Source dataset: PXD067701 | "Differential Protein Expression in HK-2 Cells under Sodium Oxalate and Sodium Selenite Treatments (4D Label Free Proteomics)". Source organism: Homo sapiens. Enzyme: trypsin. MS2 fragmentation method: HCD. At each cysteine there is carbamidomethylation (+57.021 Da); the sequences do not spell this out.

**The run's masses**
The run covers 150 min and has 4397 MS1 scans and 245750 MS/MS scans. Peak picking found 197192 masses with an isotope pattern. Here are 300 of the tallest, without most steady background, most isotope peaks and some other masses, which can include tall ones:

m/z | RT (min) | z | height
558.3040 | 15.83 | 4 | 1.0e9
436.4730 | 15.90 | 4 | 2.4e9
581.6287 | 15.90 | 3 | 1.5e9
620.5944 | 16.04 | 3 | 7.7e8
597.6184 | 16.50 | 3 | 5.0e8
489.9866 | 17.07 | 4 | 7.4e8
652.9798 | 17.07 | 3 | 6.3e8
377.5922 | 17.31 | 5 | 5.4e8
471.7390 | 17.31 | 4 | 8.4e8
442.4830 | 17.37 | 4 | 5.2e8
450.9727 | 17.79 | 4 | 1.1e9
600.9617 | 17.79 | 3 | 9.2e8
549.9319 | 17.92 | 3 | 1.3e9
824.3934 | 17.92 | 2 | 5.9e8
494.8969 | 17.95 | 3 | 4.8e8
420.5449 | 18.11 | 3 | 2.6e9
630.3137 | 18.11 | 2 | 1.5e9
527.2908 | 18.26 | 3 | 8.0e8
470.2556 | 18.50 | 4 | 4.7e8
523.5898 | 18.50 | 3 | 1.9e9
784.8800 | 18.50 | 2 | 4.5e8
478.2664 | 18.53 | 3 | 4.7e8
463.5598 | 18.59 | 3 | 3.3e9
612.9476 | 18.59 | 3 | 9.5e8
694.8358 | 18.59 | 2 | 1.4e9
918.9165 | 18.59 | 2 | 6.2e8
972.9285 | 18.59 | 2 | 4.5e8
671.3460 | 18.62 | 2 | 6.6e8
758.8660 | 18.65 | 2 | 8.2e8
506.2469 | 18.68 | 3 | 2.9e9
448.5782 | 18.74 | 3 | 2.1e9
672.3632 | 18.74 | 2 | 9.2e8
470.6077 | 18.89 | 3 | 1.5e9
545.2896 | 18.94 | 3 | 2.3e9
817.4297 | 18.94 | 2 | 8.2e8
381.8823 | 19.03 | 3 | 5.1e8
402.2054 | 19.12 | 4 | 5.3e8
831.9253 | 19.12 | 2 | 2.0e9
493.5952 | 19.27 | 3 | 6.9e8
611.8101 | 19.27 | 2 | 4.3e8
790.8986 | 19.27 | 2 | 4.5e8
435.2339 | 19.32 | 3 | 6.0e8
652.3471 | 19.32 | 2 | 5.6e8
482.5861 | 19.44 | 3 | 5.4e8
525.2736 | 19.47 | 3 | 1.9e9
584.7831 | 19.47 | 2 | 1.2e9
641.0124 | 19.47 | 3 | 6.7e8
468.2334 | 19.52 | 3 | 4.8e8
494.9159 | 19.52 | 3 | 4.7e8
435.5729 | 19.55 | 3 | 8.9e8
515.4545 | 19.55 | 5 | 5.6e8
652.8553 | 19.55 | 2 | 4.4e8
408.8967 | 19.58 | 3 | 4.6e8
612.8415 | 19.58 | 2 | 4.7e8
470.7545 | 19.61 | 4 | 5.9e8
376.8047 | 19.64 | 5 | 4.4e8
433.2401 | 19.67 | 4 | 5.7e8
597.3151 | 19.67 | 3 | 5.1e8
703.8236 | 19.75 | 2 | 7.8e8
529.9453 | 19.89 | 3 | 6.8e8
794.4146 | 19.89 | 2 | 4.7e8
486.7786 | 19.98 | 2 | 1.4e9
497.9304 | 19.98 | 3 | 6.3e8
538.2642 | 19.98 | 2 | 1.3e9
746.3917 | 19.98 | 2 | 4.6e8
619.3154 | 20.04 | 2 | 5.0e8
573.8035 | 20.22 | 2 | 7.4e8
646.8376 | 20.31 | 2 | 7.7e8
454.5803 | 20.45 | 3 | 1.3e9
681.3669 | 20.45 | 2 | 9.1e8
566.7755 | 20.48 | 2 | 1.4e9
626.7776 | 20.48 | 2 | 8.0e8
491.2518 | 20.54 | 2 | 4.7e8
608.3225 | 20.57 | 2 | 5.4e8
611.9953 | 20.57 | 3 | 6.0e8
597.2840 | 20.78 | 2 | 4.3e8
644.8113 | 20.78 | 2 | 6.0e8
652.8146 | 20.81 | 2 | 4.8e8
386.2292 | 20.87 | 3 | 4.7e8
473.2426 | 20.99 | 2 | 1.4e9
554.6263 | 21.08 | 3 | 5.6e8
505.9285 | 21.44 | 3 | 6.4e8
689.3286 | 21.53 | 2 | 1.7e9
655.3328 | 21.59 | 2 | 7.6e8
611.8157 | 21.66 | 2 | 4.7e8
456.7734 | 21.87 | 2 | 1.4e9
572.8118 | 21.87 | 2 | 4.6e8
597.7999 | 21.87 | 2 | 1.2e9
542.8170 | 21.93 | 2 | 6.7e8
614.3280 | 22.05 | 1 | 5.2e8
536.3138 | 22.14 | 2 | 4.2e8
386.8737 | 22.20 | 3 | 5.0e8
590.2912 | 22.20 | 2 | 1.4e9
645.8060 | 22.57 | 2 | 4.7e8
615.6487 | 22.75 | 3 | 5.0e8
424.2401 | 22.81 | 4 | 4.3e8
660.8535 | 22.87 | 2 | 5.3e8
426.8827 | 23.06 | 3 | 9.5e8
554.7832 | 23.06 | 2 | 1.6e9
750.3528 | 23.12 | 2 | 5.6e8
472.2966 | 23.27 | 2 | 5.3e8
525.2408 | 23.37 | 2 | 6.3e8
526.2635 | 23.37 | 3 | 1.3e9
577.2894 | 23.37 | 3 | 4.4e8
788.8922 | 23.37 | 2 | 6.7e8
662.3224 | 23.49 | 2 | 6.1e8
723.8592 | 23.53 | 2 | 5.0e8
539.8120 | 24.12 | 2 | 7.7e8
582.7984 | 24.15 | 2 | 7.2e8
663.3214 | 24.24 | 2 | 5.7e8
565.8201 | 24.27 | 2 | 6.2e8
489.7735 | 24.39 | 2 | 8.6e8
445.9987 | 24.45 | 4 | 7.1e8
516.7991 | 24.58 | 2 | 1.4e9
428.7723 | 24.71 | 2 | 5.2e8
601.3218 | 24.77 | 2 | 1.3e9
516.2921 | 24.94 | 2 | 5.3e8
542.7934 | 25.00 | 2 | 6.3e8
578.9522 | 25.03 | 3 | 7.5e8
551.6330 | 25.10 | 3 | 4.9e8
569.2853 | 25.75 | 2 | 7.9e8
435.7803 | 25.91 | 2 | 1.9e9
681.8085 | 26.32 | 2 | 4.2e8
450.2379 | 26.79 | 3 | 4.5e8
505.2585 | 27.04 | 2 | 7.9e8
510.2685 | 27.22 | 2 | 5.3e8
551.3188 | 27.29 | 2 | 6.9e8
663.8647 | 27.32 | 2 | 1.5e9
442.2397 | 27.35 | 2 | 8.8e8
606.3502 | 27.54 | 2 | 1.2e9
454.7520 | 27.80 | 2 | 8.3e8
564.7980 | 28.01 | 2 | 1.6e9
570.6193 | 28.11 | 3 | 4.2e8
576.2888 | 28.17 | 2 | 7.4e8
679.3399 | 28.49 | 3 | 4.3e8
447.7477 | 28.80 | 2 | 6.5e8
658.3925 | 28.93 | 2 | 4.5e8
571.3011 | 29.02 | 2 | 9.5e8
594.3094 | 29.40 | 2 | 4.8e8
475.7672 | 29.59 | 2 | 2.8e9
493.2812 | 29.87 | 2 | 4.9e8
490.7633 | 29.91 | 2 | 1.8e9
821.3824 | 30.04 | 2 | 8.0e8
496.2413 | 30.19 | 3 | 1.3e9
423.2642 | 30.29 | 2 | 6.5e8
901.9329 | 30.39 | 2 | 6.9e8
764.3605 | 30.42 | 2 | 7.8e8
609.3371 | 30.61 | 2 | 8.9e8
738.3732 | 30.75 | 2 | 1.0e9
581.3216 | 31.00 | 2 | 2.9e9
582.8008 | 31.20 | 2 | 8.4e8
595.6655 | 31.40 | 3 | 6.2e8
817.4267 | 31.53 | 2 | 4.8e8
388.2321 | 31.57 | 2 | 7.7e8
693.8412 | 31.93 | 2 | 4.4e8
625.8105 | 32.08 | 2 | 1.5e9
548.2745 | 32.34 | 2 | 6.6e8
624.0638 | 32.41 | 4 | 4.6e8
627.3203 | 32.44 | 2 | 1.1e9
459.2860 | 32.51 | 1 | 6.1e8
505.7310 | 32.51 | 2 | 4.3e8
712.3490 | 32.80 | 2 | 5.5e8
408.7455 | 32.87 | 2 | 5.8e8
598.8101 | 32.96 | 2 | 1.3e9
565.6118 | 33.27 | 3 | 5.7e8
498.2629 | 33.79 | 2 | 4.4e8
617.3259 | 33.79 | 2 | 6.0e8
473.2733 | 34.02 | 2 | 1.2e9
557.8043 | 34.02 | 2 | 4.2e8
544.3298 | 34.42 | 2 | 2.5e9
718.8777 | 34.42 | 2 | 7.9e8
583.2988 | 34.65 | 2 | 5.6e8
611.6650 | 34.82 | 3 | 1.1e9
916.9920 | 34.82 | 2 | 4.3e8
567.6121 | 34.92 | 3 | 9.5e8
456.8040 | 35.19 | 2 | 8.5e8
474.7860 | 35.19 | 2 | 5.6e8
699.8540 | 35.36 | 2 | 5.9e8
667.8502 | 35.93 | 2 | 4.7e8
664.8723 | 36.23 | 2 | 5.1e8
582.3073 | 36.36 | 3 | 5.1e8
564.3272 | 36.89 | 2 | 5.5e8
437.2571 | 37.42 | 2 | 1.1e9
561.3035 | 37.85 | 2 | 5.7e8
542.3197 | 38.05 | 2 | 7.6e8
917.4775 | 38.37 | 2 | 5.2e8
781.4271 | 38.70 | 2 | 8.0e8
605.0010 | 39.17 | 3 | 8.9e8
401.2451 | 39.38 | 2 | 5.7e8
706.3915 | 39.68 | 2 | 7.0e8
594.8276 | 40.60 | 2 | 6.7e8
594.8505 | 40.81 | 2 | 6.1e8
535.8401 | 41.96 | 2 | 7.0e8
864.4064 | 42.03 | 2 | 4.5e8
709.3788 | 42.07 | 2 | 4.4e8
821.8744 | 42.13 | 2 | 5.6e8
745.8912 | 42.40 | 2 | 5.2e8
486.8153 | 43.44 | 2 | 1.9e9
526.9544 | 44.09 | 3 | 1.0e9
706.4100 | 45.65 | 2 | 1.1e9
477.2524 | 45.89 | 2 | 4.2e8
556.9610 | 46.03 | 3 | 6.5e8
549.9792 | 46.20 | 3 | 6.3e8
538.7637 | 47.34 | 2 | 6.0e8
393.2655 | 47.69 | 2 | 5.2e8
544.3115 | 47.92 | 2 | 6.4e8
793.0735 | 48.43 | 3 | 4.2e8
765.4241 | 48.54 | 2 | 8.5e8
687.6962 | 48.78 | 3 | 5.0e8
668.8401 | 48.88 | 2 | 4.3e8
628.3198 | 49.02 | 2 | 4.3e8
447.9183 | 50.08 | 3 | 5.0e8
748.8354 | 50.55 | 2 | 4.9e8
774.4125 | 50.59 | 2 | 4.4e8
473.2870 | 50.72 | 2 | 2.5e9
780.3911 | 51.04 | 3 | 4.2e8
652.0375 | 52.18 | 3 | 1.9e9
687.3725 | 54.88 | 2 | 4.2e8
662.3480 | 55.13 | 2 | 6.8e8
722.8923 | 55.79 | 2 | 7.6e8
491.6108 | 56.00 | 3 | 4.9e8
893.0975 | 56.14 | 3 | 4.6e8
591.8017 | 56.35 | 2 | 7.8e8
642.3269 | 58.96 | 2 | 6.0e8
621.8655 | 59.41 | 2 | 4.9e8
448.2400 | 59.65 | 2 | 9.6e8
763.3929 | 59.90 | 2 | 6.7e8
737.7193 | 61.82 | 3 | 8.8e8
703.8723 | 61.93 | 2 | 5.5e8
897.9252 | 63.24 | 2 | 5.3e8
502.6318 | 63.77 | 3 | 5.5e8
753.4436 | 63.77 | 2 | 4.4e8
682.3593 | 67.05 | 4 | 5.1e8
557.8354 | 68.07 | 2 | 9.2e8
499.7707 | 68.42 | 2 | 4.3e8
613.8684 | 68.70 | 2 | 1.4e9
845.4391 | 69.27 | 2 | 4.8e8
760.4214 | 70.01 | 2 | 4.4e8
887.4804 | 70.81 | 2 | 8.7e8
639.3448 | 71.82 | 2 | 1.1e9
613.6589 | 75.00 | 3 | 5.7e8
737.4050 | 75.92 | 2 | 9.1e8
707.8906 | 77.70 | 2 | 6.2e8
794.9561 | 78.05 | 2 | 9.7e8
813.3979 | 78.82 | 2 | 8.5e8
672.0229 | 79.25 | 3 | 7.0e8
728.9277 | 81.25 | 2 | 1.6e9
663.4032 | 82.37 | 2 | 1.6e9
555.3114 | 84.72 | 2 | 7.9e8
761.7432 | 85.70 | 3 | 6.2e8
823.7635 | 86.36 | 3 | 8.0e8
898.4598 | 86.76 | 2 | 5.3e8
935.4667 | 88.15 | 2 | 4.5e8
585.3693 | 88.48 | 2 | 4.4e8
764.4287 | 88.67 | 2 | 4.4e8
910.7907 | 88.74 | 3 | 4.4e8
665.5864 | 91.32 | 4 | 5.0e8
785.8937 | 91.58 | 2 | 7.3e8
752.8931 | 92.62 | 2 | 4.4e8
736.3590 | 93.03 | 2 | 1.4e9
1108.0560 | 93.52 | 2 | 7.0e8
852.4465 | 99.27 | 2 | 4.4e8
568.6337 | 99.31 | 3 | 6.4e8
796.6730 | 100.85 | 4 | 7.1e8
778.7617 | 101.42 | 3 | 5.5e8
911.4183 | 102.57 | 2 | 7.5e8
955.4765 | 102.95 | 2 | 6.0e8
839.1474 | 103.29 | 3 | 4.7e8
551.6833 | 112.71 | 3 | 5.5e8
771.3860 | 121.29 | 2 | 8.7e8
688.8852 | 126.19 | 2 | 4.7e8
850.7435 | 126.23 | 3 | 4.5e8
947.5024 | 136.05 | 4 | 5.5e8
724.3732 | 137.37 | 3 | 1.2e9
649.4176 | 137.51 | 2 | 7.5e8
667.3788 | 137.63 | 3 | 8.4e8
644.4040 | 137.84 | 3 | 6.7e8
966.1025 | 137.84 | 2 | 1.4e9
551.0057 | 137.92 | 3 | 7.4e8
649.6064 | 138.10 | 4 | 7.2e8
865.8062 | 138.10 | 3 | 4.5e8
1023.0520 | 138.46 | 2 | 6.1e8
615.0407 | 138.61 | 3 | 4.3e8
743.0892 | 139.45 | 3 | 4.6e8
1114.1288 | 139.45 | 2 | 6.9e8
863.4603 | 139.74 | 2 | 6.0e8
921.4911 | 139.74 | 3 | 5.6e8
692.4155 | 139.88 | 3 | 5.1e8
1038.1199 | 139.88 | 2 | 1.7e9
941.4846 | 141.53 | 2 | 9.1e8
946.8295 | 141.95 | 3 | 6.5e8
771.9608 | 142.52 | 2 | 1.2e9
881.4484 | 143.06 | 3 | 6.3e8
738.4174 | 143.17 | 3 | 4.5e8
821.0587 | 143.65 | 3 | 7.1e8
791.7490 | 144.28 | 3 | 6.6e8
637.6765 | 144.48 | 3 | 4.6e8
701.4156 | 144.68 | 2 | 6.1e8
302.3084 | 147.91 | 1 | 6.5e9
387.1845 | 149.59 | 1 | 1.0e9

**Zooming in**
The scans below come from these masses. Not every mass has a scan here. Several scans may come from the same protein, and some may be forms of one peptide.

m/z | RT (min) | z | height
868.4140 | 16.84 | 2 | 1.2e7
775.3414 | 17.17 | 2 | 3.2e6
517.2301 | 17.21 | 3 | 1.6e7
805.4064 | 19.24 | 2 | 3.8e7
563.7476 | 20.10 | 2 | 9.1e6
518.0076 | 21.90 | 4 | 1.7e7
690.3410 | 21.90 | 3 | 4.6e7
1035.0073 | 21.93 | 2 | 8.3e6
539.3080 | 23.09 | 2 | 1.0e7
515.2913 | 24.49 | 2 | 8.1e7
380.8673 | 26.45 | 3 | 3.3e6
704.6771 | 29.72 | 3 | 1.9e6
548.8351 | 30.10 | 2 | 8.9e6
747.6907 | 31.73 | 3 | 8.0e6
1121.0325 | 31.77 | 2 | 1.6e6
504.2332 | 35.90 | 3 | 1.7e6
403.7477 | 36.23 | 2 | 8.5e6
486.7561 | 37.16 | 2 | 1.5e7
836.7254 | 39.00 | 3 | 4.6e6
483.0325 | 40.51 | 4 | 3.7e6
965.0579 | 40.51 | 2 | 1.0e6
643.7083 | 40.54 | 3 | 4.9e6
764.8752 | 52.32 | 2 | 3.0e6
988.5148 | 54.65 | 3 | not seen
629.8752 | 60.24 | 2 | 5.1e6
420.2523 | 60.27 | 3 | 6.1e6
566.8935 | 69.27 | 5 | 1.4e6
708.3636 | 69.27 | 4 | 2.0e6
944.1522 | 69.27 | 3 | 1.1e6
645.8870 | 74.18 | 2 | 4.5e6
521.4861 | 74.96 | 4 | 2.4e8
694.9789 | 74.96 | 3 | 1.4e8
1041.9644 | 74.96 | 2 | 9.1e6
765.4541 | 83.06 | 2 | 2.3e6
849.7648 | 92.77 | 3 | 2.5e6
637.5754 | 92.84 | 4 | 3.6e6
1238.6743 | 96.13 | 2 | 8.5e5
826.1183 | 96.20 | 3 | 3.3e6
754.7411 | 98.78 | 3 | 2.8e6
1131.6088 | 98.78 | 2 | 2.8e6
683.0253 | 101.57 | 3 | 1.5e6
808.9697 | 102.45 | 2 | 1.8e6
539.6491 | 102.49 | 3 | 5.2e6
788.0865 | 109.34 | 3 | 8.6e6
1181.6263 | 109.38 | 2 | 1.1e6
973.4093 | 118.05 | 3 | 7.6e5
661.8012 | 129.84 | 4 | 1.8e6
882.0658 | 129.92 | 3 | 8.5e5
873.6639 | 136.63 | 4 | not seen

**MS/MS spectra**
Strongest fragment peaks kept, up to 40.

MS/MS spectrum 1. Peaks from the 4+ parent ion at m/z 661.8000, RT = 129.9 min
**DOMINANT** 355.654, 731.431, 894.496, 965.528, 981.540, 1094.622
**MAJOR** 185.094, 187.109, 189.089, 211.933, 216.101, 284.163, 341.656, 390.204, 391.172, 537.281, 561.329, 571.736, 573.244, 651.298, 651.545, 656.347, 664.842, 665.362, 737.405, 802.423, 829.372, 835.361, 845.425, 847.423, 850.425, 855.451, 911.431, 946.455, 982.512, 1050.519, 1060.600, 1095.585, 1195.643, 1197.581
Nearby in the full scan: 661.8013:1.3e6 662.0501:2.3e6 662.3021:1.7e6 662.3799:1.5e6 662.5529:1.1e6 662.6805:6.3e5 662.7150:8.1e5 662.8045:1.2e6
Assignments: no assignments
Proposed sequence: no reliable match

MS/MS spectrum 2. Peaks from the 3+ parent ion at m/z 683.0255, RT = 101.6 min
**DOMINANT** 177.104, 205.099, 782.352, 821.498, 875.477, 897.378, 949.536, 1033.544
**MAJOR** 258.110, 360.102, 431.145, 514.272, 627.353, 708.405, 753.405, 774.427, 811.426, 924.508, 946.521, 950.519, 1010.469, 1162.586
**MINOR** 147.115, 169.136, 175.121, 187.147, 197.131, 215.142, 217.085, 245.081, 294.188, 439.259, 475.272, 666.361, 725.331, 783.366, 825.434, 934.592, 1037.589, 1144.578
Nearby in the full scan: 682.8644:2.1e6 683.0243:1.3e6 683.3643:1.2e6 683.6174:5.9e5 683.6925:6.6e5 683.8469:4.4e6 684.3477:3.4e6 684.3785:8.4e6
Assignments: y(1) = 175.121 | y(6) = 725.331 | y(7) = 782.352 | y(8) = 897.378 | y(9) = 1010.469 | b(2) = 197.131 | b(8) = 811.426 | b(9) = 924.508 | b(10) = 1037.589 | a(2) = 169.136 | int(PLLD) = 439.259
Proposed sequence: VPLLDTGDIIIDGGNSEYR
Reliability: fairly confident, 90%
Protein: 6-phosphogluconate dehydrogenase, decarboxylating (PGD, P52209)

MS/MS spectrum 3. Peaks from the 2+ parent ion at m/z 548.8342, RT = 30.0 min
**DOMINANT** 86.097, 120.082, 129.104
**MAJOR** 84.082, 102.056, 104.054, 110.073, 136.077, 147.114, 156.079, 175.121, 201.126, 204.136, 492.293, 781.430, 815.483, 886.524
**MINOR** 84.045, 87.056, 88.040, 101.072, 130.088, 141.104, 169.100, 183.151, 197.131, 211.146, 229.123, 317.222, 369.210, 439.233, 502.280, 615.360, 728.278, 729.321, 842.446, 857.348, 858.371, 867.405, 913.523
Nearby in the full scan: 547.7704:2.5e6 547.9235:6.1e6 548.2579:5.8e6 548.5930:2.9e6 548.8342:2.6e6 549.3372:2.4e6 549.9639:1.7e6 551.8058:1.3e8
Assignments: y(1) = 175.121 | y(4) = 502.280 | y(5) = 615.360 | y(7) = 815.483 | y(8) = 886.524 | y(9)²⁺ = 492.293 | b(2) = 211.146 | b(4) = 369.210 | a(2) = 183.151 | immonium Q-NH3 = 84.045 | immonium L/I = 86.097 | immonium Q = 101.072
Proposed sequence: LPASLIQAQR
Reliability: confident, 99%
Protein: 6-phosphogluconate dehydrogenase, decarboxylating (PGD, P52209)

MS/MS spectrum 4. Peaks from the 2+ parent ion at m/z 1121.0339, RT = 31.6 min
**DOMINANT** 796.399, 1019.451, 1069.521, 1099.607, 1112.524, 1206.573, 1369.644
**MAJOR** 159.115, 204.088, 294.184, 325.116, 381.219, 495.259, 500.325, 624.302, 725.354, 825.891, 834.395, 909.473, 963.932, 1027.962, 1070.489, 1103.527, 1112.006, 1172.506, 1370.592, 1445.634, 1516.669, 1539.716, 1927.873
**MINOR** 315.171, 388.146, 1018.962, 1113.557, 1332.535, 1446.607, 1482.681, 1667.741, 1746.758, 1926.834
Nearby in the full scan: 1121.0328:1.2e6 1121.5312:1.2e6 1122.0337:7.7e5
Assignments: y(2) = 294.184 | y(3) = 381.219 | y(4) = 495.259 | y(5) = 624.302 | y(6) = 725.354 | y(7) = 796.399 | y(8) = 909.473 | y(10) = 1206.573 | y(11) = 1369.644 | y(12) = 1482.681 | y(13) = 1539.716 | y(14)²⁺ = 834.395 | y(17) = 1926.834 | y(17)²⁺ = 963.932 | y(18)²⁺ = 1027.962 | b(3) = 315.171 | b(13) = 1445.634 | b(14) = 1516.669 | b(16) = 1746.758 | y(14)-NH3²⁺ = 825.891 | y(18)-H2O²⁺ = 1018.962 | y(18)-NH3²⁺ = 1019.451 | a(2) = 159.115 | p-H2O²⁺ = 1112.006 | p-NH3²⁺ = 1112.524 | int(QGSD) = 388.146
Proposed sequence: SVQGSDQGLYHCIATENSFK
Reliability: confident, 99%
Protein: Semaphorin-3C (SEMA3C, Q99985)

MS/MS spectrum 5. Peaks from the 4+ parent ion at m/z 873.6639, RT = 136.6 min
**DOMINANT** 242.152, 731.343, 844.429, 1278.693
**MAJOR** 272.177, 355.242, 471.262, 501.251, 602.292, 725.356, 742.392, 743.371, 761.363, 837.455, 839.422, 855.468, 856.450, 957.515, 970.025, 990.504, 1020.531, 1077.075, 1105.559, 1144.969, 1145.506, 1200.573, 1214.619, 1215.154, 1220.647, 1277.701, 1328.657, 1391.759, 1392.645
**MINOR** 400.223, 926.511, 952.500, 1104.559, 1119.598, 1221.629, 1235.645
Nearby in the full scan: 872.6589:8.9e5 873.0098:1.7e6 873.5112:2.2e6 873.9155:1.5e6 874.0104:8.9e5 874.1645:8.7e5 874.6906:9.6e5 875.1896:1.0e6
Assignments: y(2) = 272.177 | y(4) = 501.251 | y(5) = 602.292 | y(6) = 731.343 | y(7) = 844.429 | y(8) = 957.515 | b(20)²⁺ = 1144.969
Proposed sequence: LVCSVTDEDGPETHFDELEDVFLLETDNPR
Reliability: tentative, 60%
Protein: Semaphorin-3C (SEMA3C, Q99985), if the peptide is right

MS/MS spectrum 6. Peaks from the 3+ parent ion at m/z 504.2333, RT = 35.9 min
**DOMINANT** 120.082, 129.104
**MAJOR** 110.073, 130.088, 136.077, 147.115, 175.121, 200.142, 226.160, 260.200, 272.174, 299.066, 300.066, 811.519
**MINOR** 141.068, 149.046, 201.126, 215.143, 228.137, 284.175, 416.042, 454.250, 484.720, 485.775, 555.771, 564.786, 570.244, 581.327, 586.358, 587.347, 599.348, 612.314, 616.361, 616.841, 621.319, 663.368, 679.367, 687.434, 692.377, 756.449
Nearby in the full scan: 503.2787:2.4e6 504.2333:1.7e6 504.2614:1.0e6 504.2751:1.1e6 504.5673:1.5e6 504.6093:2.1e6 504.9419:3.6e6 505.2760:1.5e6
Assignments: y(1) = 147.115 | y(2) = 284.175 | y(5) = 679.367 | b(5) = 570.244 | y(1)-H2O = 129.104 | y(1)-NH3 = 130.088 | immonium H = 110.073 | immonium F = 120.082
Proposed sequence: HAMETMMFTFHK
Reliability: tentative, 50%
Protein: Protein S100-A10 (S100A10, P60903), if the peptide is right

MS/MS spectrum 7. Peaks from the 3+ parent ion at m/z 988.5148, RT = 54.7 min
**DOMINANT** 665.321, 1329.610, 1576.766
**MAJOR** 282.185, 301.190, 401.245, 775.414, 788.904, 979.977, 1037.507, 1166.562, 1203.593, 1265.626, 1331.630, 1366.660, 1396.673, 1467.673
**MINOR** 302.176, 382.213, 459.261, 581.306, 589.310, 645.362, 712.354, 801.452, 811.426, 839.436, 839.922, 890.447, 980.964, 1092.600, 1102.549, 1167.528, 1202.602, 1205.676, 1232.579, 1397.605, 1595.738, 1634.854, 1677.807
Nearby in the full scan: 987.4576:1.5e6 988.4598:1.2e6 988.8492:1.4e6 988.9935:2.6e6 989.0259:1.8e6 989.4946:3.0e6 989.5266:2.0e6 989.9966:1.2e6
Assignments: y(10) = 1232.579 | y(11) = 1329.610 | y(11)²⁺ = 665.321 | b(10) = 1092.600 | b(11) = 1205.676 | b(15) = 1634.854 | y(21)-NH3²⁺ = 1203.593
Proposed sequence: TTPLQTHSIIISDQVPSDQDAHQYLR
Reliability: tentative, 60%
Protein: Testis-specific Y-encoded-like protein 1 (TSPYL1, Q9H0U9), if the peptide is right

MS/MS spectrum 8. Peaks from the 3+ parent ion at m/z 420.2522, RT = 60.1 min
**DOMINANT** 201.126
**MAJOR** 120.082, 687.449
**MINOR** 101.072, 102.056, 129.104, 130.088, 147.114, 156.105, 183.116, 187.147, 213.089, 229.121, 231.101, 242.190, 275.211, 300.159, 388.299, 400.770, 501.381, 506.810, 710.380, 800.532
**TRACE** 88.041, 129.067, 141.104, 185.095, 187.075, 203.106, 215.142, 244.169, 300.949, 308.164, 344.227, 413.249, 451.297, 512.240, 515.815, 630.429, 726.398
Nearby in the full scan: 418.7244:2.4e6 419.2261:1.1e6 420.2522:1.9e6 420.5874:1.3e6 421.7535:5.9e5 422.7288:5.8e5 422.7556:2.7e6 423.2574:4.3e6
Assignments: y(1) = 147.114 | y(2) = 275.211 | y(3) = 388.299 | y(4) = 501.381 | y(5) = 630.429 | y(6) = 687.449 | y(6)²⁺ = 344.227 | y(7) = 800.532 | y(7)²⁺ = 400.770 | y(8)²⁺ = 451.297 | y(9)²⁺ = 515.815 | b(2) = 229.121 | y(1)-H2O = 129.104 | y(1)-NH3 = 130.088 | y(9)-H2O²⁺ = 506.810 | a(1) = 88.041 | a(2) = 201.126 | int(GE) = 187.075 | int(TI-CO) = 187.147 | int(ET-CO) = 203.106 | int(ET-H2O) = 213.089 | int(TI) = 215.142 | int(ET) = 231.101 | int(LK) = 242.190 | int(IGE) = 300.159 | immonium E = 102.056
Proposed sequence: DIETIGEILKK
Reliability: confident, 99%
Protein: Heterogeneous nuclear ribonucleoprotein K (HNRNPK, P61978)

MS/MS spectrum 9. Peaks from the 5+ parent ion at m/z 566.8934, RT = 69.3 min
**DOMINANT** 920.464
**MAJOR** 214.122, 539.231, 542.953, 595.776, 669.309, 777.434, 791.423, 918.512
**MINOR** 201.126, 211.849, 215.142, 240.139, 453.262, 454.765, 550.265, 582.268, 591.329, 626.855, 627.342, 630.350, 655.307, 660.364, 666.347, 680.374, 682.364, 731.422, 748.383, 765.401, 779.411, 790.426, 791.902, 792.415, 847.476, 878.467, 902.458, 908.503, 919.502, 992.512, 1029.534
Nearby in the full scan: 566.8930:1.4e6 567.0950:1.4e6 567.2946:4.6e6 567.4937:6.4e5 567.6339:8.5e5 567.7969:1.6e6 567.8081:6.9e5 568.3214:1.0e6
Assignments: y(5) = 680.374 | y(6) = 777.434 | y(7)²⁺ = 453.262 | y(9)²⁺ = 591.329 | y(10)²⁺ = 626.855 | b(9)²⁺ = 539.231 | b(10)²⁺ = 595.776 | b(11)²⁺ = 669.309 | y(11)-NH3²⁺ = 682.364
Proposed sequence: MEHVQADHELFLQAFEKPTQIYR
Reliability: fairly confident, 90%
Protein: Polycomb protein SUZ12 (SUZ12, Q15022)

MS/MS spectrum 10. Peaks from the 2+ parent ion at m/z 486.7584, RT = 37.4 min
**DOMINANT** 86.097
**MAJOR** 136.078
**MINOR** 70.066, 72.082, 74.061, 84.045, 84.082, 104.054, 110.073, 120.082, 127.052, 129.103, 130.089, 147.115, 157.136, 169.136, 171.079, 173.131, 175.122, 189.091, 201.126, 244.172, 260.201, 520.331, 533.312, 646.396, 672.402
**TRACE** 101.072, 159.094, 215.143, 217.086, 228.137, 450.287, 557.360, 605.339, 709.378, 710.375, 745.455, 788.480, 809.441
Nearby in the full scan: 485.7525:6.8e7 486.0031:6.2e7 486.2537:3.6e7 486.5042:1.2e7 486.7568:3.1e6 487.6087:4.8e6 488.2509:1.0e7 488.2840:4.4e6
Assignments: y(1) = 175.122 | y(4) = 520.331 | y(7) = 809.441 | immonium V = 72.082 | immonium T = 74.061 | immonium M = 104.054 | immonium F = 120.082 | immonium Y = 136.078
Proposed sequence: YGTMVFVR
Reliability: tentative, 50%
Protein: Peroxisomal acyl-coenzyme A oxidase 1 (ACOX1, Q15067), if the peptide is right

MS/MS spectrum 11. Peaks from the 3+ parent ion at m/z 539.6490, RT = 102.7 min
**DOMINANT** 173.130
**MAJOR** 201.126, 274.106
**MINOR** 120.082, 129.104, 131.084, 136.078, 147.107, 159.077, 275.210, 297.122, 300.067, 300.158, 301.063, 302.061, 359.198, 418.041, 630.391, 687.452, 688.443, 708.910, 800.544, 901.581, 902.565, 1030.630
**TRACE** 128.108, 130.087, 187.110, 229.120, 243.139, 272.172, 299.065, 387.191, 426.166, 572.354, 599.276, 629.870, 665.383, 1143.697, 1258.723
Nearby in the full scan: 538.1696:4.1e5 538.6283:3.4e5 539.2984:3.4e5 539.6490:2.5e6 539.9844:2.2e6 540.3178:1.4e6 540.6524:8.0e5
Against scan 8, this peptide measures about 358.19 Da heavier. Shared peaks include that scan's y(2), y(6) and y(7).
Assignments: y(2) = 275.210 | y(6) = 687.452 | y(7) = 800.544 | y(8) = 901.581 | y(9) = 1030.630 | y(10) = 1143.697 | y(10)²⁺ = 572.354 | y(11) = 1258.723 | y(11)²⁺ = 629.870 | y(12)²⁺ = 665.383 | y(13)²⁺ = 708.910 | b(2) = 201.126 | b(4) = 359.198 | y(1)-H2O = 129.104 | y(1)-NH3 = 130.087 | a(2) = 173.130 | int(SA-CO) = 131.084 | int(SA) = 159.077 | int(DI) = 229.120 | int(SAD) = 274.106 | int(ADI) = 300.158 | int(ISAD) = 387.191
Proposed sequence: SISADIETIGEILKK
Reliability: confident, 99%
Protein: Heterogeneous nuclear ribonucleoprotein K (HNRNPK, P61978)

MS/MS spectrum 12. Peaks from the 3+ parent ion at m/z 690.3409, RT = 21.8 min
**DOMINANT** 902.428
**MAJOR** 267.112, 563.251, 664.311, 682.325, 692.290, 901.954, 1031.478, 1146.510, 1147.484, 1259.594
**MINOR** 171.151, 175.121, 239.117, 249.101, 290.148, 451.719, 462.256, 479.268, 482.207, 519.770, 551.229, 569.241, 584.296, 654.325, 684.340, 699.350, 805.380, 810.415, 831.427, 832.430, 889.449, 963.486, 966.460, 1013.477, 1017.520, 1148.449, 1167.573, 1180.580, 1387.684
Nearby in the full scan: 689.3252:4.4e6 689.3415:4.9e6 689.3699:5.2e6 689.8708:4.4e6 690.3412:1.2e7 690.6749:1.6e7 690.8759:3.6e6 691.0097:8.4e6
Assignments: y(1) = 175.121 | y(2) = 290.148 | y(5) = 563.251 | y(6) = 692.290 | y(7) = 805.380 | y(8) = 902.428 | y(8)²⁺ = 451.719 | y(9) = 1031.478 | y(10) = 1146.510 | y(11) = 1259.594 | y(12) = 1387.684 | y(17)²⁺ = 901.954 | y(18)²⁺ = 966.460 | b(2) = 267.112 | b(5) = 482.207 | b(6) = 569.241 | b(7) = 682.325 | b(8) = 810.415 | b(9)²⁺ = 462.256 | b(10)²⁺ = 519.770 | b(11) = 1167.573 | b(11)²⁺ = 584.296 | y(9)-H2O = 1013.477 | b(2)-H2O = 249.101 | b(6)-H2O = 551.229 | b(7)-H2O = 664.311 | a(2) = 239.117 | a(7) = 654.325 | p-H2O³⁺ = 684.340
Proposed sequence: HESGASIKIDEPLEGSEDR
Reliability: confident, 99%
Protein: Heterogeneous nuclear ribonucleoprotein K (HNRNPK, P61978)

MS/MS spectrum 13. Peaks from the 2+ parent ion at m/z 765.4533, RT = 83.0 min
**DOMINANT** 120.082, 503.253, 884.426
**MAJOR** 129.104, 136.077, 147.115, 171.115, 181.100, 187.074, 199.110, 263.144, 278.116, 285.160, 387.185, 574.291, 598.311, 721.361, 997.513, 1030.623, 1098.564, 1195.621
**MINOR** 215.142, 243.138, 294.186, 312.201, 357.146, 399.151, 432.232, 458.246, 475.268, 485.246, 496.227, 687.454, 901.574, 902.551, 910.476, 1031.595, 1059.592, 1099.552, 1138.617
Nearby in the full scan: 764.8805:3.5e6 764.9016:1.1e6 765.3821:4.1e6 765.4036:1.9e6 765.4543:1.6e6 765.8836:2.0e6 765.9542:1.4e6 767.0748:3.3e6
Assignments: y(1) = 147.115 | y(8) = 901.574 | y(9) = 1030.623 | b(4) = 387.185 | y(1)-H2O = 129.104
Proposed sequence: ISADIETIGEILKK
Reliability: leaning, 70%
Protein: Heterogeneous nuclear ribonucleoprotein K (HNRNPK, P61978), if the peptide is right

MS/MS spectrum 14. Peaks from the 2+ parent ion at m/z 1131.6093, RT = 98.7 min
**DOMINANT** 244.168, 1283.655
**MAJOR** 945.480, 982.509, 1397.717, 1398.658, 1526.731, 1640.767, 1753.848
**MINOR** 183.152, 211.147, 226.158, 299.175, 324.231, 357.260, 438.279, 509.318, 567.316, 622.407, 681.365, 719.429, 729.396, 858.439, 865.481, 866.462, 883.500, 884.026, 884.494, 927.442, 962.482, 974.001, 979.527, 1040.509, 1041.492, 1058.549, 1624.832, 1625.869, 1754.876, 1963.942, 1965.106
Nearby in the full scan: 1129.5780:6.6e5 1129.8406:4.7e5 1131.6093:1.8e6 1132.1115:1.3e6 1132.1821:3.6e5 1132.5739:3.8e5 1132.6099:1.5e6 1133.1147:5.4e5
Assignments: y(2) = 244.168 | y(6) = 729.396 | y(7) = 858.439 | y(8) = 945.480 | y(9) = 1058.549 | y(11) = 1283.655 | y(12) = 1397.717 | y(13) = 1526.731 | y(14) = 1640.767 | y(15) = 1753.848 | y(17)²⁺ = 982.509 | b(3) = 299.175 | b(5) = 509.318 | b(8) = 865.481 | b(9) = 979.527 | y(2)-H2O = 226.158 | y(8)-H2O = 927.442 | y(17)-NH3²⁺ = 974.001 | b(9)-NH3 = 962.482 | int(PL-CO) = 183.152 | int(PL) = 211.147 | int(PLL) = 324.231 | int(PLLNE) = 567.316
Proposed sequence: LGQPLLNENPQLSEGWEIPK
Reliability: confident, 99%
Protein: Zinc finger CCHC domain-containing protein 8 (ZCCHC8, Q6NZY4)

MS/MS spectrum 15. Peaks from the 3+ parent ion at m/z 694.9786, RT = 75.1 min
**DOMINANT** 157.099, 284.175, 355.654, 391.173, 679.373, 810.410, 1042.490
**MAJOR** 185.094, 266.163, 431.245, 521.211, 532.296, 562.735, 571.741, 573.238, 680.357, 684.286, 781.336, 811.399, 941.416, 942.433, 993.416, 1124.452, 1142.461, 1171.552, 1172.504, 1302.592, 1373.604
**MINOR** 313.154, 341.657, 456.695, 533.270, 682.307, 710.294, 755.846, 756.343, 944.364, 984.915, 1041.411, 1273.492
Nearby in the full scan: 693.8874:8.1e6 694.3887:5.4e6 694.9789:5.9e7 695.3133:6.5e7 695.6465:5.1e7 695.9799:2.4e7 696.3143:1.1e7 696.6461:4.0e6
Assignments: y(2) = 284.175 | y(3) = 431.245 | y(4) = 532.296 | y(5) = 679.373 | y(6) = 810.410 | y(8) = 1042.490 | y(9) = 1171.552 | y(10) = 1302.592 | y(11) = 1373.604 | y(12)²⁺ = 755.846 | y(16)²⁺ = 993.416 | b(2) = 185.094 | b(3) = 313.154 | b(5) = 573.238 | b(6) = 710.294 | b(6)²⁺ = 355.654 | b(7) = 781.336 | b(7)²⁺ = 391.173 | b(8)²⁺ = 456.695 | b(9) = 1041.411 | b(9)²⁺ = 521.211 | b(10) = 1142.461 | b(10)²⁺ = 571.741 | b(11) = 1273.492 | y(2)-H2O = 266.163 | y(15)-NH3²⁺ = 941.416 | y(16)-NH3²⁺ = 984.915 | b(10)-H2O = 1124.452 | b(10)-H2O²⁺ = 562.735 | a(2) = 157.099 | a(6) = 682.307 | y(12)²⁺ M+1 = 756.343
Proposed sequence: PSQMEHAMETMMFTFHK
Reliability: confident, 99%
Protein: Protein S100-A10 (S100A10, P60903)

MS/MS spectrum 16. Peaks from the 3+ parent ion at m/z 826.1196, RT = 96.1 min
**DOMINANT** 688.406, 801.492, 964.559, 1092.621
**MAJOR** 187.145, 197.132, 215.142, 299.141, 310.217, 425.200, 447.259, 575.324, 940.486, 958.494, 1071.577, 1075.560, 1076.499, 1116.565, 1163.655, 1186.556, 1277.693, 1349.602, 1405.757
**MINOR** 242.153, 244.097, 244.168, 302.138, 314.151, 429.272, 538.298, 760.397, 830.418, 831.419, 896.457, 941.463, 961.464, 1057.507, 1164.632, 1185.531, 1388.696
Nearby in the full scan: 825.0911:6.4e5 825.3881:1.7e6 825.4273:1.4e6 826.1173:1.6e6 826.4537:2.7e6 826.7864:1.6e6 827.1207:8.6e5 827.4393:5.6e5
Assignments: y(4) = 447.259 | y(5) = 575.324 | y(6) = 688.406 | y(7) = 801.492 | y(8) = 964.559 | y(9) = 1092.621 | y(10) = 1163.655 | y(11) = 1277.693 | y(12) = 1405.757 | b(2) = 215.142 | b(4) = 429.272 | b(8) = 830.418 | b(9) = 958.494 | b(10) = 1071.577 | y(9)-NH3²⁺ = 538.298 | b(2)-H2O = 197.132 | b(3)-H2O = 310.217 | b(9)-H2O = 940.486 | b(9)-NH3 = 941.463 | a(2) = 187.145 | int(QI) = 242.153 | int(QD) = 244.097 | int(QNA) = 314.151 | b(8) M+1 = 831.419
Proposed sequence: ITITGTQDQIQNAQYLLQNSVK
Reliability: confident, 99%
Protein: Heterogeneous nuclear ribonucleoprotein K (HNRNPK, P61978)

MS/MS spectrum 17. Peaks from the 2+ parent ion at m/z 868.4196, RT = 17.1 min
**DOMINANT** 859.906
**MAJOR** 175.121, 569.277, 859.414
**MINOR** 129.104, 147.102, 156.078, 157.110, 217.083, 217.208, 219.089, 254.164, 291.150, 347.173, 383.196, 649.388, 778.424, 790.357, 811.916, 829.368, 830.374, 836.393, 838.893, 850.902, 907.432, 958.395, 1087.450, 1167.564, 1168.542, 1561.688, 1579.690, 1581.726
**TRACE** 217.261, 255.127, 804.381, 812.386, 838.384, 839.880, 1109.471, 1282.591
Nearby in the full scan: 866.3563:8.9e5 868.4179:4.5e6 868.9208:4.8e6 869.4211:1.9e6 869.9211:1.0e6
Assignments: y(1) = 175.121 | y(5) = 649.388 | y(6) = 778.424 | y(9) = 1167.564 | y(10) = 1282.591 | y(13) = 1579.690 | y(13)²⁺ = 790.357 | b(2) = 254.164 | b(5) = 569.277 | b(7) = 829.368 | b(8) = 958.395 | b(9) = 1087.450 | b(13) = 1561.688 | y(1)-H2O = 157.110 | p-H2O²⁺ = 859.414 | p-NH3²⁺ = 859.906 | int(QAF) = 347.173 | b(7) M+1 = 830.374
Proposed sequence: RPAEDMEEEQAFKR
Reliability: confident, 99%
Protein: Heterogeneous nuclear ribonucleoprotein K (HNRNPK, P61978)

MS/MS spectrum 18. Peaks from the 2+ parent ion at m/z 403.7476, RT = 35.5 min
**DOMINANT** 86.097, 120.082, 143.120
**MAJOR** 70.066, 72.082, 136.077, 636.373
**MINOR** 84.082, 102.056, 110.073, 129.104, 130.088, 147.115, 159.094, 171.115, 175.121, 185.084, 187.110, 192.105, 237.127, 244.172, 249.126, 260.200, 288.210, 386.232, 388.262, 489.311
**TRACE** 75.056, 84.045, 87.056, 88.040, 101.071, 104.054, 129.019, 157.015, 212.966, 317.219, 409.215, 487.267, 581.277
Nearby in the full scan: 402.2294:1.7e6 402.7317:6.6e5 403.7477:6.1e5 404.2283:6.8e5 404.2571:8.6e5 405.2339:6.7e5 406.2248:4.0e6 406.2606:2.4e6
Assignments: y(1) = 147.115 | y(2) = 260.200 | y(3) = 317.219 | y(4) = 388.262 | y(5) = 489.311 | y(6) = 636.373 | b(2) = 171.115 | y(1)-H2O = 129.104 | y(1)-NH3 = 130.088 | a(2) = 143.120 | int(FT) = 249.126 | immonium K-NH3 = 84.082 | immonium L/I = 86.097 | immonium F = 120.082
Proposed sequence: GIFTAGLK
Reliability: fairly confident, 95%
Protein: Isoform 3 of Phosphatidate cytidylyltransferase, mitochondrial (TAMM41, Q96BW9-3)

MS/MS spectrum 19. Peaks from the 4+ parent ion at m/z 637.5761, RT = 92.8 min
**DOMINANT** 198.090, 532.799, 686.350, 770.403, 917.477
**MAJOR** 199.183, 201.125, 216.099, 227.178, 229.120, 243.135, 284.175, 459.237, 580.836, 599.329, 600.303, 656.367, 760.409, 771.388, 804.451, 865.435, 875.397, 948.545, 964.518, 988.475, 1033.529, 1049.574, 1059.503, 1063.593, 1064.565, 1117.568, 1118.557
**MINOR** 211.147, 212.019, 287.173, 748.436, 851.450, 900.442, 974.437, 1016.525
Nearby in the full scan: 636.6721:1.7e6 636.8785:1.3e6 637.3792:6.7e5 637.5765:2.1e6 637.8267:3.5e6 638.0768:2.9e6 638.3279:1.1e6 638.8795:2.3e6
Assignments: y(2) = 284.175 | y(5) = 599.329 | y(7) = 770.403 | y(8) = 917.477 | y(8)²⁺ = 459.237 | y(9) = 1016.525 | y(10) = 1117.568 | b(3) = 216.099 | y(8)-NH3 = 900.442 | b(3)-H2O = 198.090
Proposed sequence: GSAVCVYHLSDIQTVFNGPFAHK
Reliability: fairly confident, 90%
Protein: Semaphorin-3C (SEMA3C, Q99985)

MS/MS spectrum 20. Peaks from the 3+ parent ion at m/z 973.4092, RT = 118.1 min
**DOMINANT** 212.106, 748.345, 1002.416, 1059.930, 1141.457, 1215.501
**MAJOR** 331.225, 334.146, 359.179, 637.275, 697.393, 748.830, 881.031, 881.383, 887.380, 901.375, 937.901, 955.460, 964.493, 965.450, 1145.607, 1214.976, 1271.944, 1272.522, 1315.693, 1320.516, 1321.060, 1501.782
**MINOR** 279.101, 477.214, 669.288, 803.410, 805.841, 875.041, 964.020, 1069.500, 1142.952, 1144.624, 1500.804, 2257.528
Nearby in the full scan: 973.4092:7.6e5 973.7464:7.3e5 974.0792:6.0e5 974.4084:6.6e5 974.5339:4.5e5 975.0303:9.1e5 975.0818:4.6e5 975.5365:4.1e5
Assignments: y(2) = 331.225 | y(13)²⁺ = 805.841 | y(14)²⁺ = 887.380 | y(15)²⁺ = 937.901 | y(16)²⁺ = 1002.416 | y(17)²⁺ = 1059.930 | y(18)²⁺ = 1141.457 | y(19)²⁺ = 1214.976 | b(2) = 279.101
Proposed sequence: YDPNFYDETYDYGGFTMMFDDRR
Reliability: fairly confident, 90%
Protein: Heterogeneous nuclear ribonucleoprotein K (HNRNPK, P61978)

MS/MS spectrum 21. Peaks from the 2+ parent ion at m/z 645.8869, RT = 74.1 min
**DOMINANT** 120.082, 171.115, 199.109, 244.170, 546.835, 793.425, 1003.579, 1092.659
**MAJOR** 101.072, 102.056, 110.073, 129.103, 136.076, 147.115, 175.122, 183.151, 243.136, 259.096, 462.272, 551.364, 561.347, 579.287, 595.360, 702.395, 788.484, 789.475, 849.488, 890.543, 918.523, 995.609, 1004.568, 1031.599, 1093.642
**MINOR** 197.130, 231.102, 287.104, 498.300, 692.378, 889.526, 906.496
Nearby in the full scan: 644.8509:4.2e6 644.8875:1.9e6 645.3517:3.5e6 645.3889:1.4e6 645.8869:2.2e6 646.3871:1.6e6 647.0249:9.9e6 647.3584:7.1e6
Assignments: y(1) = 147.115 | y(2) = 244.170 | y(5) = 551.364 | y(9) = 995.609 | y(9)²⁺ = 498.300 | y(10) = 1092.659 | y(10)²⁺ = 546.835 | y(11)²⁺ = 595.360 | b(2) = 199.109 | y(1)-H2O = 129.103 | a(2) = 171.115 | int(PV) = 197.130 | immonium F = 120.082
Proposed sequence: TPPPVFTPPLPK
Reliability: confident, 99%
Protein: Zinc finger CCHC domain-containing protein 8 (ZCCHC8, Q6NZY4)

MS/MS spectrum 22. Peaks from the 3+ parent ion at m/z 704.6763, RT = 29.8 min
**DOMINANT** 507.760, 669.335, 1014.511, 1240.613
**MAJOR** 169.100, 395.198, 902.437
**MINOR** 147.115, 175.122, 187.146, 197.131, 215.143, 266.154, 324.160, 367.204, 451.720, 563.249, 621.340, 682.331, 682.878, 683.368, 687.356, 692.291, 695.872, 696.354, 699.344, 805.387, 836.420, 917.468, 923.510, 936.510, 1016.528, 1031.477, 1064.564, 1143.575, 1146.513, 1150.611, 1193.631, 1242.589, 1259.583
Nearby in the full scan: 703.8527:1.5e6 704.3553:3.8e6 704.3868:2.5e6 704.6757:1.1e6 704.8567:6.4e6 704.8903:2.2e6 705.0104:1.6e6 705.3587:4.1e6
Assignments: y(1) = 175.122 | y(5) = 563.249 | y(6) = 692.291 | y(7) = 805.387 | y(8) = 902.437 | y(8)²⁺ = 451.720 | y(9) = 1031.477 | y(10) = 1146.513 | y(11) = 1259.583 | b(7) = 682.331 | y(11)-NH3 = 1242.589
Proposed sequence: HESGASIK(carb)IDEPLEGSEDR
Reliability: doubtful, 35%
Protein: Heterogeneous nuclear ribonucleoprotein K (HNRNPK, P61978), if the peptide is right

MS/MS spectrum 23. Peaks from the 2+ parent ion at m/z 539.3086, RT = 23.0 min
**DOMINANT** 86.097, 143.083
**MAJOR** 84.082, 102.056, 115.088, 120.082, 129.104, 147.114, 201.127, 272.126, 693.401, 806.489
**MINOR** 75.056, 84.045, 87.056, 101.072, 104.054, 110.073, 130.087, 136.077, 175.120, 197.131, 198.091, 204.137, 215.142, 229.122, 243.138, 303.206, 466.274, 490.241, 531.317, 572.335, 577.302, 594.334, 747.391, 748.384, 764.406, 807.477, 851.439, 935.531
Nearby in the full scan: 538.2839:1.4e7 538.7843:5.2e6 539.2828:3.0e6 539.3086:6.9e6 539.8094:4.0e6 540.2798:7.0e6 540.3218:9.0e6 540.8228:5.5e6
Assignments: y(1) = 147.114 | y(3) = 303.206 | y(4) = 466.274 | y(5) = 594.334 | y(6) = 693.401 | y(7) = 806.489 | y(8) = 935.531 | b(2) = 143.083 | b(3) = 272.126 | y(1)-H2O = 129.104 | y(1)-NH3 = 130.087 | y(5)-NH3 = 577.302 | a(2) = 115.088 | int(EI-CO) = 215.142 | int(EI) = 243.138 | immonium E-H2O = 84.045 | immonium K-NH3 = 84.082 | immonium L/I = 86.097 | immonium Q = 101.072 | immonium E = 102.056 | immonium Y = 136.077
Proposed sequence: AAEIVQYGVK
Reliability: confident, 99%
Protein: Semaphorin-3C (SEMA3C, Q99985)

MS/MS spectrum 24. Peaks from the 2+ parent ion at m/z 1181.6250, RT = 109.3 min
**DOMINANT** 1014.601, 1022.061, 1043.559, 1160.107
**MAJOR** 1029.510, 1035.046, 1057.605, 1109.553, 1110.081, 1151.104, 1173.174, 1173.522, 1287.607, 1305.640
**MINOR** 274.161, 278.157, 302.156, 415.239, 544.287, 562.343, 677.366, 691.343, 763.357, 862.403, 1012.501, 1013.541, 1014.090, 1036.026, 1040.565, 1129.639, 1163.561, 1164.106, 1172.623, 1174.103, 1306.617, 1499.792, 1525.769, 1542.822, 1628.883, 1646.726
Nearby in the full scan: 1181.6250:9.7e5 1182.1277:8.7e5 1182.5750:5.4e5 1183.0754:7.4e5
Assignments: y(2) = 278.157 | y(4) = 562.343 | y(5) = 677.366 | y(9) = 1057.605 | y(10) = 1172.623 | y(13) = 1542.822 | y(18)²⁺ = 1043.559 | b(6) = 691.343 | y(9)-NH3 = 1040.565 | y(18)-NH3²⁺ = 1035.046 | b(11)-H2O = 1287.607
Proposed sequence: EFPGFLENQKDPLAVDK(carb)IMK
Reliability: doubtful, 30%
Protein: Protein S100-A10 (S100A10, P60903), if the peptide is right

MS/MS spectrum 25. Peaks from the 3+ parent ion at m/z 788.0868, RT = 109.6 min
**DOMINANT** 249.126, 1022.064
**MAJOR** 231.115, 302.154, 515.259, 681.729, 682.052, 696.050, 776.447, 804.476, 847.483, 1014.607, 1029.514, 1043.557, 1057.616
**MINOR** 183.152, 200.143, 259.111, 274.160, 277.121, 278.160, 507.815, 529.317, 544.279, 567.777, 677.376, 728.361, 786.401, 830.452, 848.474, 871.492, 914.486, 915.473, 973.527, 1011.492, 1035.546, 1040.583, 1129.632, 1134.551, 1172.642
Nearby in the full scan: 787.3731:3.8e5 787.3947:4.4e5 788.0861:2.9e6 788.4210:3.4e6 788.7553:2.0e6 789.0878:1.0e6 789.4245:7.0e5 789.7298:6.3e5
Assignments: no assignments
Proposed sequence: unassigned

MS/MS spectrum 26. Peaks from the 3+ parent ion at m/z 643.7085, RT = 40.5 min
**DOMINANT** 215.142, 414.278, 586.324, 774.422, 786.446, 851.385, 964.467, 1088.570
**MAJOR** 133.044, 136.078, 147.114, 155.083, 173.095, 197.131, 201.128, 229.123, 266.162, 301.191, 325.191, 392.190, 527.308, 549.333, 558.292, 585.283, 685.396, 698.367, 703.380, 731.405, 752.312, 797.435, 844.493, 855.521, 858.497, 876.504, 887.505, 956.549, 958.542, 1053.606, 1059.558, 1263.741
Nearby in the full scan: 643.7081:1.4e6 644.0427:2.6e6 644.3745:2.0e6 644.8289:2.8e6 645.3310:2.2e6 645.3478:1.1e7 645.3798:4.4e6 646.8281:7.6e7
Assignments: y(1) = 147.114 | y(3) = 301.191 | y(4) = 414.278 | y(6) = 586.324 | y(7) = 685.396 | y(8) = 786.446 | y(10) = 956.549 | y(11) = 1053.606 | y(11)²⁺ = 527.308 | y(13) = 1263.741 | b(8) = 876.504 | b(8)-H2O = 858.497 | a(2) = 215.142
Proposed sequence: EIGTHKPLPGITVGDIGPK
Reliability: confident, 99%
Protein: Peroxisomal acyl-coenzyme A oxidase 1 (ACOX1, Q15067)

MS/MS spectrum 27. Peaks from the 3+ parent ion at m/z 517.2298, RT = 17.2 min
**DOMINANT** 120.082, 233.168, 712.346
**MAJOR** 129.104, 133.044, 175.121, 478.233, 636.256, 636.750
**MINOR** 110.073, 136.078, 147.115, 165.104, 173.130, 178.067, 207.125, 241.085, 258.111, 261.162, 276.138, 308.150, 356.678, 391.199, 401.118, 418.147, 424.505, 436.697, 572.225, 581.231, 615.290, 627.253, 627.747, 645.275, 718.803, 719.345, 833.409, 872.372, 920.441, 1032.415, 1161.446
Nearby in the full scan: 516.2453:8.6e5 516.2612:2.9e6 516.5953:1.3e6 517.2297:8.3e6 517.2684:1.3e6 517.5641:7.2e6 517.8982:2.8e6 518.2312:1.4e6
Assignments: y(1) = 175.121 | y(3) = 391.199 | y(4) = 478.233 | y(5) = 615.290 | y(5)²⁺ = 308.150 | y(6) = 712.346 | y(6)²⁺ = 356.678 | y(7) = 872.372 | y(7)²⁺ = 436.697 | y(8) = 1032.415 | y(9) = 1161.446 | y(9)²⁺ = 581.231 | y(11)²⁺ = 718.803 | b(2) = 261.162 | y(9)-H2O²⁺ = 572.225 | y(10)-H2O²⁺ = 636.256 | y(10)-NH3²⁺ = 636.750 | a(2) = 233.168 | int(QE) = 258.111 | int(FQ) = 276.138 | int(QEC) = 418.147 | immonium H = 110.073 | immonium F = 120.082 | immonium C(cam) = 133.044
Proposed sequence: LFQECCPHSTDR
Reliability: confident, 99%
Protein: Heterogeneous nuclear ribonucleoprotein K (HNRNPK, P61978)

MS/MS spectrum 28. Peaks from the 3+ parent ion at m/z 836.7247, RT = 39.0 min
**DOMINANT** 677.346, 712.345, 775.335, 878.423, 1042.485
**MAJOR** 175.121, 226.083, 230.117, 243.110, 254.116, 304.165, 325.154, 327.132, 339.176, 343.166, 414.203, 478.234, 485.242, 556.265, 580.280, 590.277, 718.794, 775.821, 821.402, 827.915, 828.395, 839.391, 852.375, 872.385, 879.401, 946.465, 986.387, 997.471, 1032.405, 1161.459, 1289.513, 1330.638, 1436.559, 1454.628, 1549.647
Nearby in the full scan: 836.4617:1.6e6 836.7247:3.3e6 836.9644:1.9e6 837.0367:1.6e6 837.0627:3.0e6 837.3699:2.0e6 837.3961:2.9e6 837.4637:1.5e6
Assignments: no assignments
Proposed sequence: no peptide assigned

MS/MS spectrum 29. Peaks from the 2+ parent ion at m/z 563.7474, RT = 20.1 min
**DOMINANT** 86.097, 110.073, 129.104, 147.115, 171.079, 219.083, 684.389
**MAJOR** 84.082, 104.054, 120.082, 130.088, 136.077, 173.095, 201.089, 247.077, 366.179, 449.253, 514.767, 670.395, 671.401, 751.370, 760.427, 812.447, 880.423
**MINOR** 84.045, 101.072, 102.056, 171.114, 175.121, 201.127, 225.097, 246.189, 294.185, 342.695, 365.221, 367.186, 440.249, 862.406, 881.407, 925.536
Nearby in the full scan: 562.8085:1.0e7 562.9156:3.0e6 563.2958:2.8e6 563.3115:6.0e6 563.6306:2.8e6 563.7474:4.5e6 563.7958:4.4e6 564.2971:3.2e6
Assignments: y(1) = 147.115 | y(2) = 294.185 | y(3) = 365.221 | y(6) = 751.370 | b(2) = 247.077 | y(1)-H2O = 129.104 | y(1)-NH3 = 130.088 | y(6)-H2O²⁺ = 367.186 | y(7)-H2O = 862.406 | a(2) = 219.083 | immonium E-H2O = 84.045 | immonium K-NH3 = 84.082 | immonium Q = 101.072 | immonium E = 102.056 | immonium M = 104.054 | immonium F = 120.082
Proposed sequence: DMEEEQAFK
Reliability: confident, 99%
Protein: Heterogeneous nuclear ribonucleoprotein K (HNRNPK, P61978)

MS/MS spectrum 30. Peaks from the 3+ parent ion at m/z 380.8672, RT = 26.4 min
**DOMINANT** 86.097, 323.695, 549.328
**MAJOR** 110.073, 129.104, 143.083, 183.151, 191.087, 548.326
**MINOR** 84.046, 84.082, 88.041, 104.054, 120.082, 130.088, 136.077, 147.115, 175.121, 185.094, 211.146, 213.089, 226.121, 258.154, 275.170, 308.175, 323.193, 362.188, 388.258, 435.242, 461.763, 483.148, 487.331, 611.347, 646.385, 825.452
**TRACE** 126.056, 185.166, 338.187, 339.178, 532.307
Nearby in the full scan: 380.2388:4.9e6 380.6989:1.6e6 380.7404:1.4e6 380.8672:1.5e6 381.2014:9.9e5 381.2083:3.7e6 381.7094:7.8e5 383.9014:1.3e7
Assignments: y(1) = 147.115 | b(3) = 338.187 | b(4) = 435.242 | b(5) = 548.326 | b(6)²⁺ = 323.193 | y(1)-H2O = 129.104 | y(1)-NH3 = 130.088 | immonium K-NH3 = 84.082 | immonium L/I = 86.097 | immonium D = 88.041 | immonium M = 104.054 | immonium H = 110.073
Proposed sequence: IHSPIPDM(ox)SK
Reliability: confident, 98%
Protein: Zinc finger CCHC domain-containing protein 8 (ZCCHC8, Q6NZY4)

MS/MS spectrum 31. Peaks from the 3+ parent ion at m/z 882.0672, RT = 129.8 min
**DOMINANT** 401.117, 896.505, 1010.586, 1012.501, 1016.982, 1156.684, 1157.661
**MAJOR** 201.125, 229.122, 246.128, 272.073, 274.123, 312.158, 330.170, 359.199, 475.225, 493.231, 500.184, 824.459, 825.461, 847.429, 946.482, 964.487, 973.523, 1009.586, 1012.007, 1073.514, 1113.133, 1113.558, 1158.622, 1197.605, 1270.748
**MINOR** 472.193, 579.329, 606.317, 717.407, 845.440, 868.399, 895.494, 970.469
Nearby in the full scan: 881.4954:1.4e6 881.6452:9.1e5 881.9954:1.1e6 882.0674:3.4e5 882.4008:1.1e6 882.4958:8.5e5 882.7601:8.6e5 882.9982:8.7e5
Assignments: y(7) = 845.440
Proposed sequence: PSQMEHAMETMMFTFHKFAGDK(carb)
Reliability: doubtful, 20%
Runners-up: PSQMEHAMETMMFTFHK(carb)FAGDK (doubtful, 5%)
Protein: Protein S100-A10 (S100A10, P60903), if the peptide is right

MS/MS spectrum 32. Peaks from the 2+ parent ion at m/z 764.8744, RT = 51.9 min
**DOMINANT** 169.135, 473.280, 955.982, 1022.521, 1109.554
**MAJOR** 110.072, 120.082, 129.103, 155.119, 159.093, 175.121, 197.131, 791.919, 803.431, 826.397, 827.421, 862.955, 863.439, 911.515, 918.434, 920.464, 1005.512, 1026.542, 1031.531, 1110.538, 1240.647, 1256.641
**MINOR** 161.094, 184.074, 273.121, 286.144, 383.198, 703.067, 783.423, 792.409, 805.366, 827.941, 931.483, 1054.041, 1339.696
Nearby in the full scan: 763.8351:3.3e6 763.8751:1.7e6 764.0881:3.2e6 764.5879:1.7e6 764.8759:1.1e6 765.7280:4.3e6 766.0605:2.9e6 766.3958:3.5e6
Assignments: y(1) = 175.121 | y(6) = 826.397 | y(8) = 1022.521 | y(9) = 1109.554 | b(4) = 273.121 | b(3)-H2O = 184.074 | immonium F = 120.082
Proposed sequence: GSGAFSPVCTYLNR
Reliability: fairly confident, 90%
Protein: Semaphorin-3C (SEMA3C, Q99985)

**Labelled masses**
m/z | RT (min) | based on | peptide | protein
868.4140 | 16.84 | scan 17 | RPAEDMEEEQAFKR | HNRNPK
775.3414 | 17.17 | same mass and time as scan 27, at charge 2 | LFQECCPHSTDR | HNRNPK
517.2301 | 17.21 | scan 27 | LFQECCPHSTDR | HNRNPK
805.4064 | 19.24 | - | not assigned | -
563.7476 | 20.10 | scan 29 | DMEEEQAFK | HNRNPK
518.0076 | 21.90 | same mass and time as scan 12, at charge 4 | HESGASIKIDEPLEGSEDR | HNRNPK
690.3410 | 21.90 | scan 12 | HESGASIKIDEPLEGSEDR | HNRNPK
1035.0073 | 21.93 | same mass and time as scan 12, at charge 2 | HESGASIKIDEPLEGSEDR | HNRNPK
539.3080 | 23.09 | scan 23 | AAEIVQYGVK | SEMA3C
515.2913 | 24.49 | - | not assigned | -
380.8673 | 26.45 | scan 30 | IHSPIPDM(ox)SK | ZCCHC8
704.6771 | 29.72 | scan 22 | HESGASIK(carb)IDEPLEGSEDR (only a guess) | HNRNPK, if the peptide is right
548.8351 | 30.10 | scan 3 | LPASLIQAQR | PGD
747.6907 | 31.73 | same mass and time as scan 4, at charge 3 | SVQGSDQGLYHCIATENSFK | SEMA3C
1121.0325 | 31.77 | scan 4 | SVQGSDQGLYHCIATENSFK | SEMA3C
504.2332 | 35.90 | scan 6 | HAMETMMFTFHK (only a guess) | S100A10, if the peptide is right
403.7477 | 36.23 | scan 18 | GIFTAGLK | TAMM41
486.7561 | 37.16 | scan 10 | YGTMVFVR (only a guess) | ACOX1, if the peptide is right
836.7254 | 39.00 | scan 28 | not assigned | -
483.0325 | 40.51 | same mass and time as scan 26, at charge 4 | EIGTHKPLPGITVGDIGPK | ACOX1
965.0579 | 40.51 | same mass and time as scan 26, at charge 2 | EIGTHKPLPGITVGDIGPK | ACOX1
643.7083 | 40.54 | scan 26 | EIGTHKPLPGITVGDIGPK | ACOX1
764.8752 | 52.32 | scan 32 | GSGAFSPVCTYLNR | SEMA3C
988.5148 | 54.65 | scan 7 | TTPLQTHSIIISDQVPSDQDAHQYLR (uncertain) | TSPYL1, if the peptide is right
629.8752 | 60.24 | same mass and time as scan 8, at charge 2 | DIETIGEILKK | HNRNPK
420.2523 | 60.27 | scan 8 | DIETIGEILKK | HNRNPK
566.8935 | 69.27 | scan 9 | MEHVQADHELFLQAFEKPTQIYR | SUZ12
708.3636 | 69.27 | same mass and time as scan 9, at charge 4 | MEHVQADHELFLQAFEKPTQIYR | SUZ12
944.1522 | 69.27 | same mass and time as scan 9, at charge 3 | MEHVQADHELFLQAFEKPTQIYR | SUZ12
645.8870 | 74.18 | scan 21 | TPPPVFTPPLPK | ZCCHC8
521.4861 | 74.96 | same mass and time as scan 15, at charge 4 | PSQMEHAMETMMFTFHK | S100A10
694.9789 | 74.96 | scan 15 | PSQMEHAMETMMFTFHK | S100A10
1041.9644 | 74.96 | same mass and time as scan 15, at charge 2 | PSQMEHAMETMMFTFHK | S100A10
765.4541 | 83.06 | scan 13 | ISADIETIGEILKK (uncertain) | HNRNPK, if the peptide is right
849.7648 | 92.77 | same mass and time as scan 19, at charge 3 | GSAVCVYHLSDIQTVFNGPFAHK | SEMA3C
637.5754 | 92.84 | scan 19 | GSAVCVYHLSDIQTVFNGPFAHK | SEMA3C
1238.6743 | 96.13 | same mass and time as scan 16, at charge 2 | ITITGTQDQIQNAQYLLQNSVK | HNRNPK
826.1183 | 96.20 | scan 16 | ITITGTQDQIQNAQYLLQNSVK | HNRNPK
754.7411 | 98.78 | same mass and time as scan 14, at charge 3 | LGQPLLNENPQLSEGWEIPK | ZCCHC8
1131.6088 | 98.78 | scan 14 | LGQPLLNENPQLSEGWEIPK | ZCCHC8
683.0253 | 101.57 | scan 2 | VPLLDTGDIIIDGGNSEYR | PGD
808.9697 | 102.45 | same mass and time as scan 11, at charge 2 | SISADIETIGEILKK | HNRNPK
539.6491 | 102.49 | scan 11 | SISADIETIGEILKK | HNRNPK
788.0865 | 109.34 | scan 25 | not assigned | -
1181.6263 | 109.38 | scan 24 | EFPGFLENQKDPLAVDK(carb)IMK (only a guess) | S100A10, if the peptide is right
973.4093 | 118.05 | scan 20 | YDPNFYDETYDYGGFTMMFDDRR | HNRNPK
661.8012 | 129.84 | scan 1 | not assigned | -
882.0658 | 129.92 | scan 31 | PSQMEHAMETMMFTFHKFAGDK(carb) (only a guess) | S100A10, if the peptide is right
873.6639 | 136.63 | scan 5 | LVCSVTDEDGPETHFDELEDVFLLETDNPR (uncertain) | SEMA3C, if the peptide is right

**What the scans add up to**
- Scans 2 and 3: 2 peptides of 6-phosphogluconate dehydrogenase, decarboxylating (PGD, P52209). These scans cover residues 89-107 and 438-447 of its 483 residues.
- Scans 4, 19, 23 and 32: 4 peptides of Semaphorin-3C (SEMA3C, Q99985). These scans cover residues 131-144, 334-356, 575-584 and 632-651 of its 751 residues. Scan 5 may belong here too.
- Scans 8, 11, 12, 16, 17, 20, 27 and 29: 8 peptides of Heterogeneous nuclear ribonucleoprotein K (HNRNPK, P61978). These scans cover residues 22-35, 89-103, 180-191, 225-247, 415-433 and 435-456 of its 463 residues. Scans 13 and 22 may belong here too.
- Scans 14, 21 and 30: 3 peptides of Zinc finger CCHC domain-containing protein 8 (ZCCHC8, Q6NZY4). These scans cover residues 183-202, 479-490 and 656-665 of its 707 residues.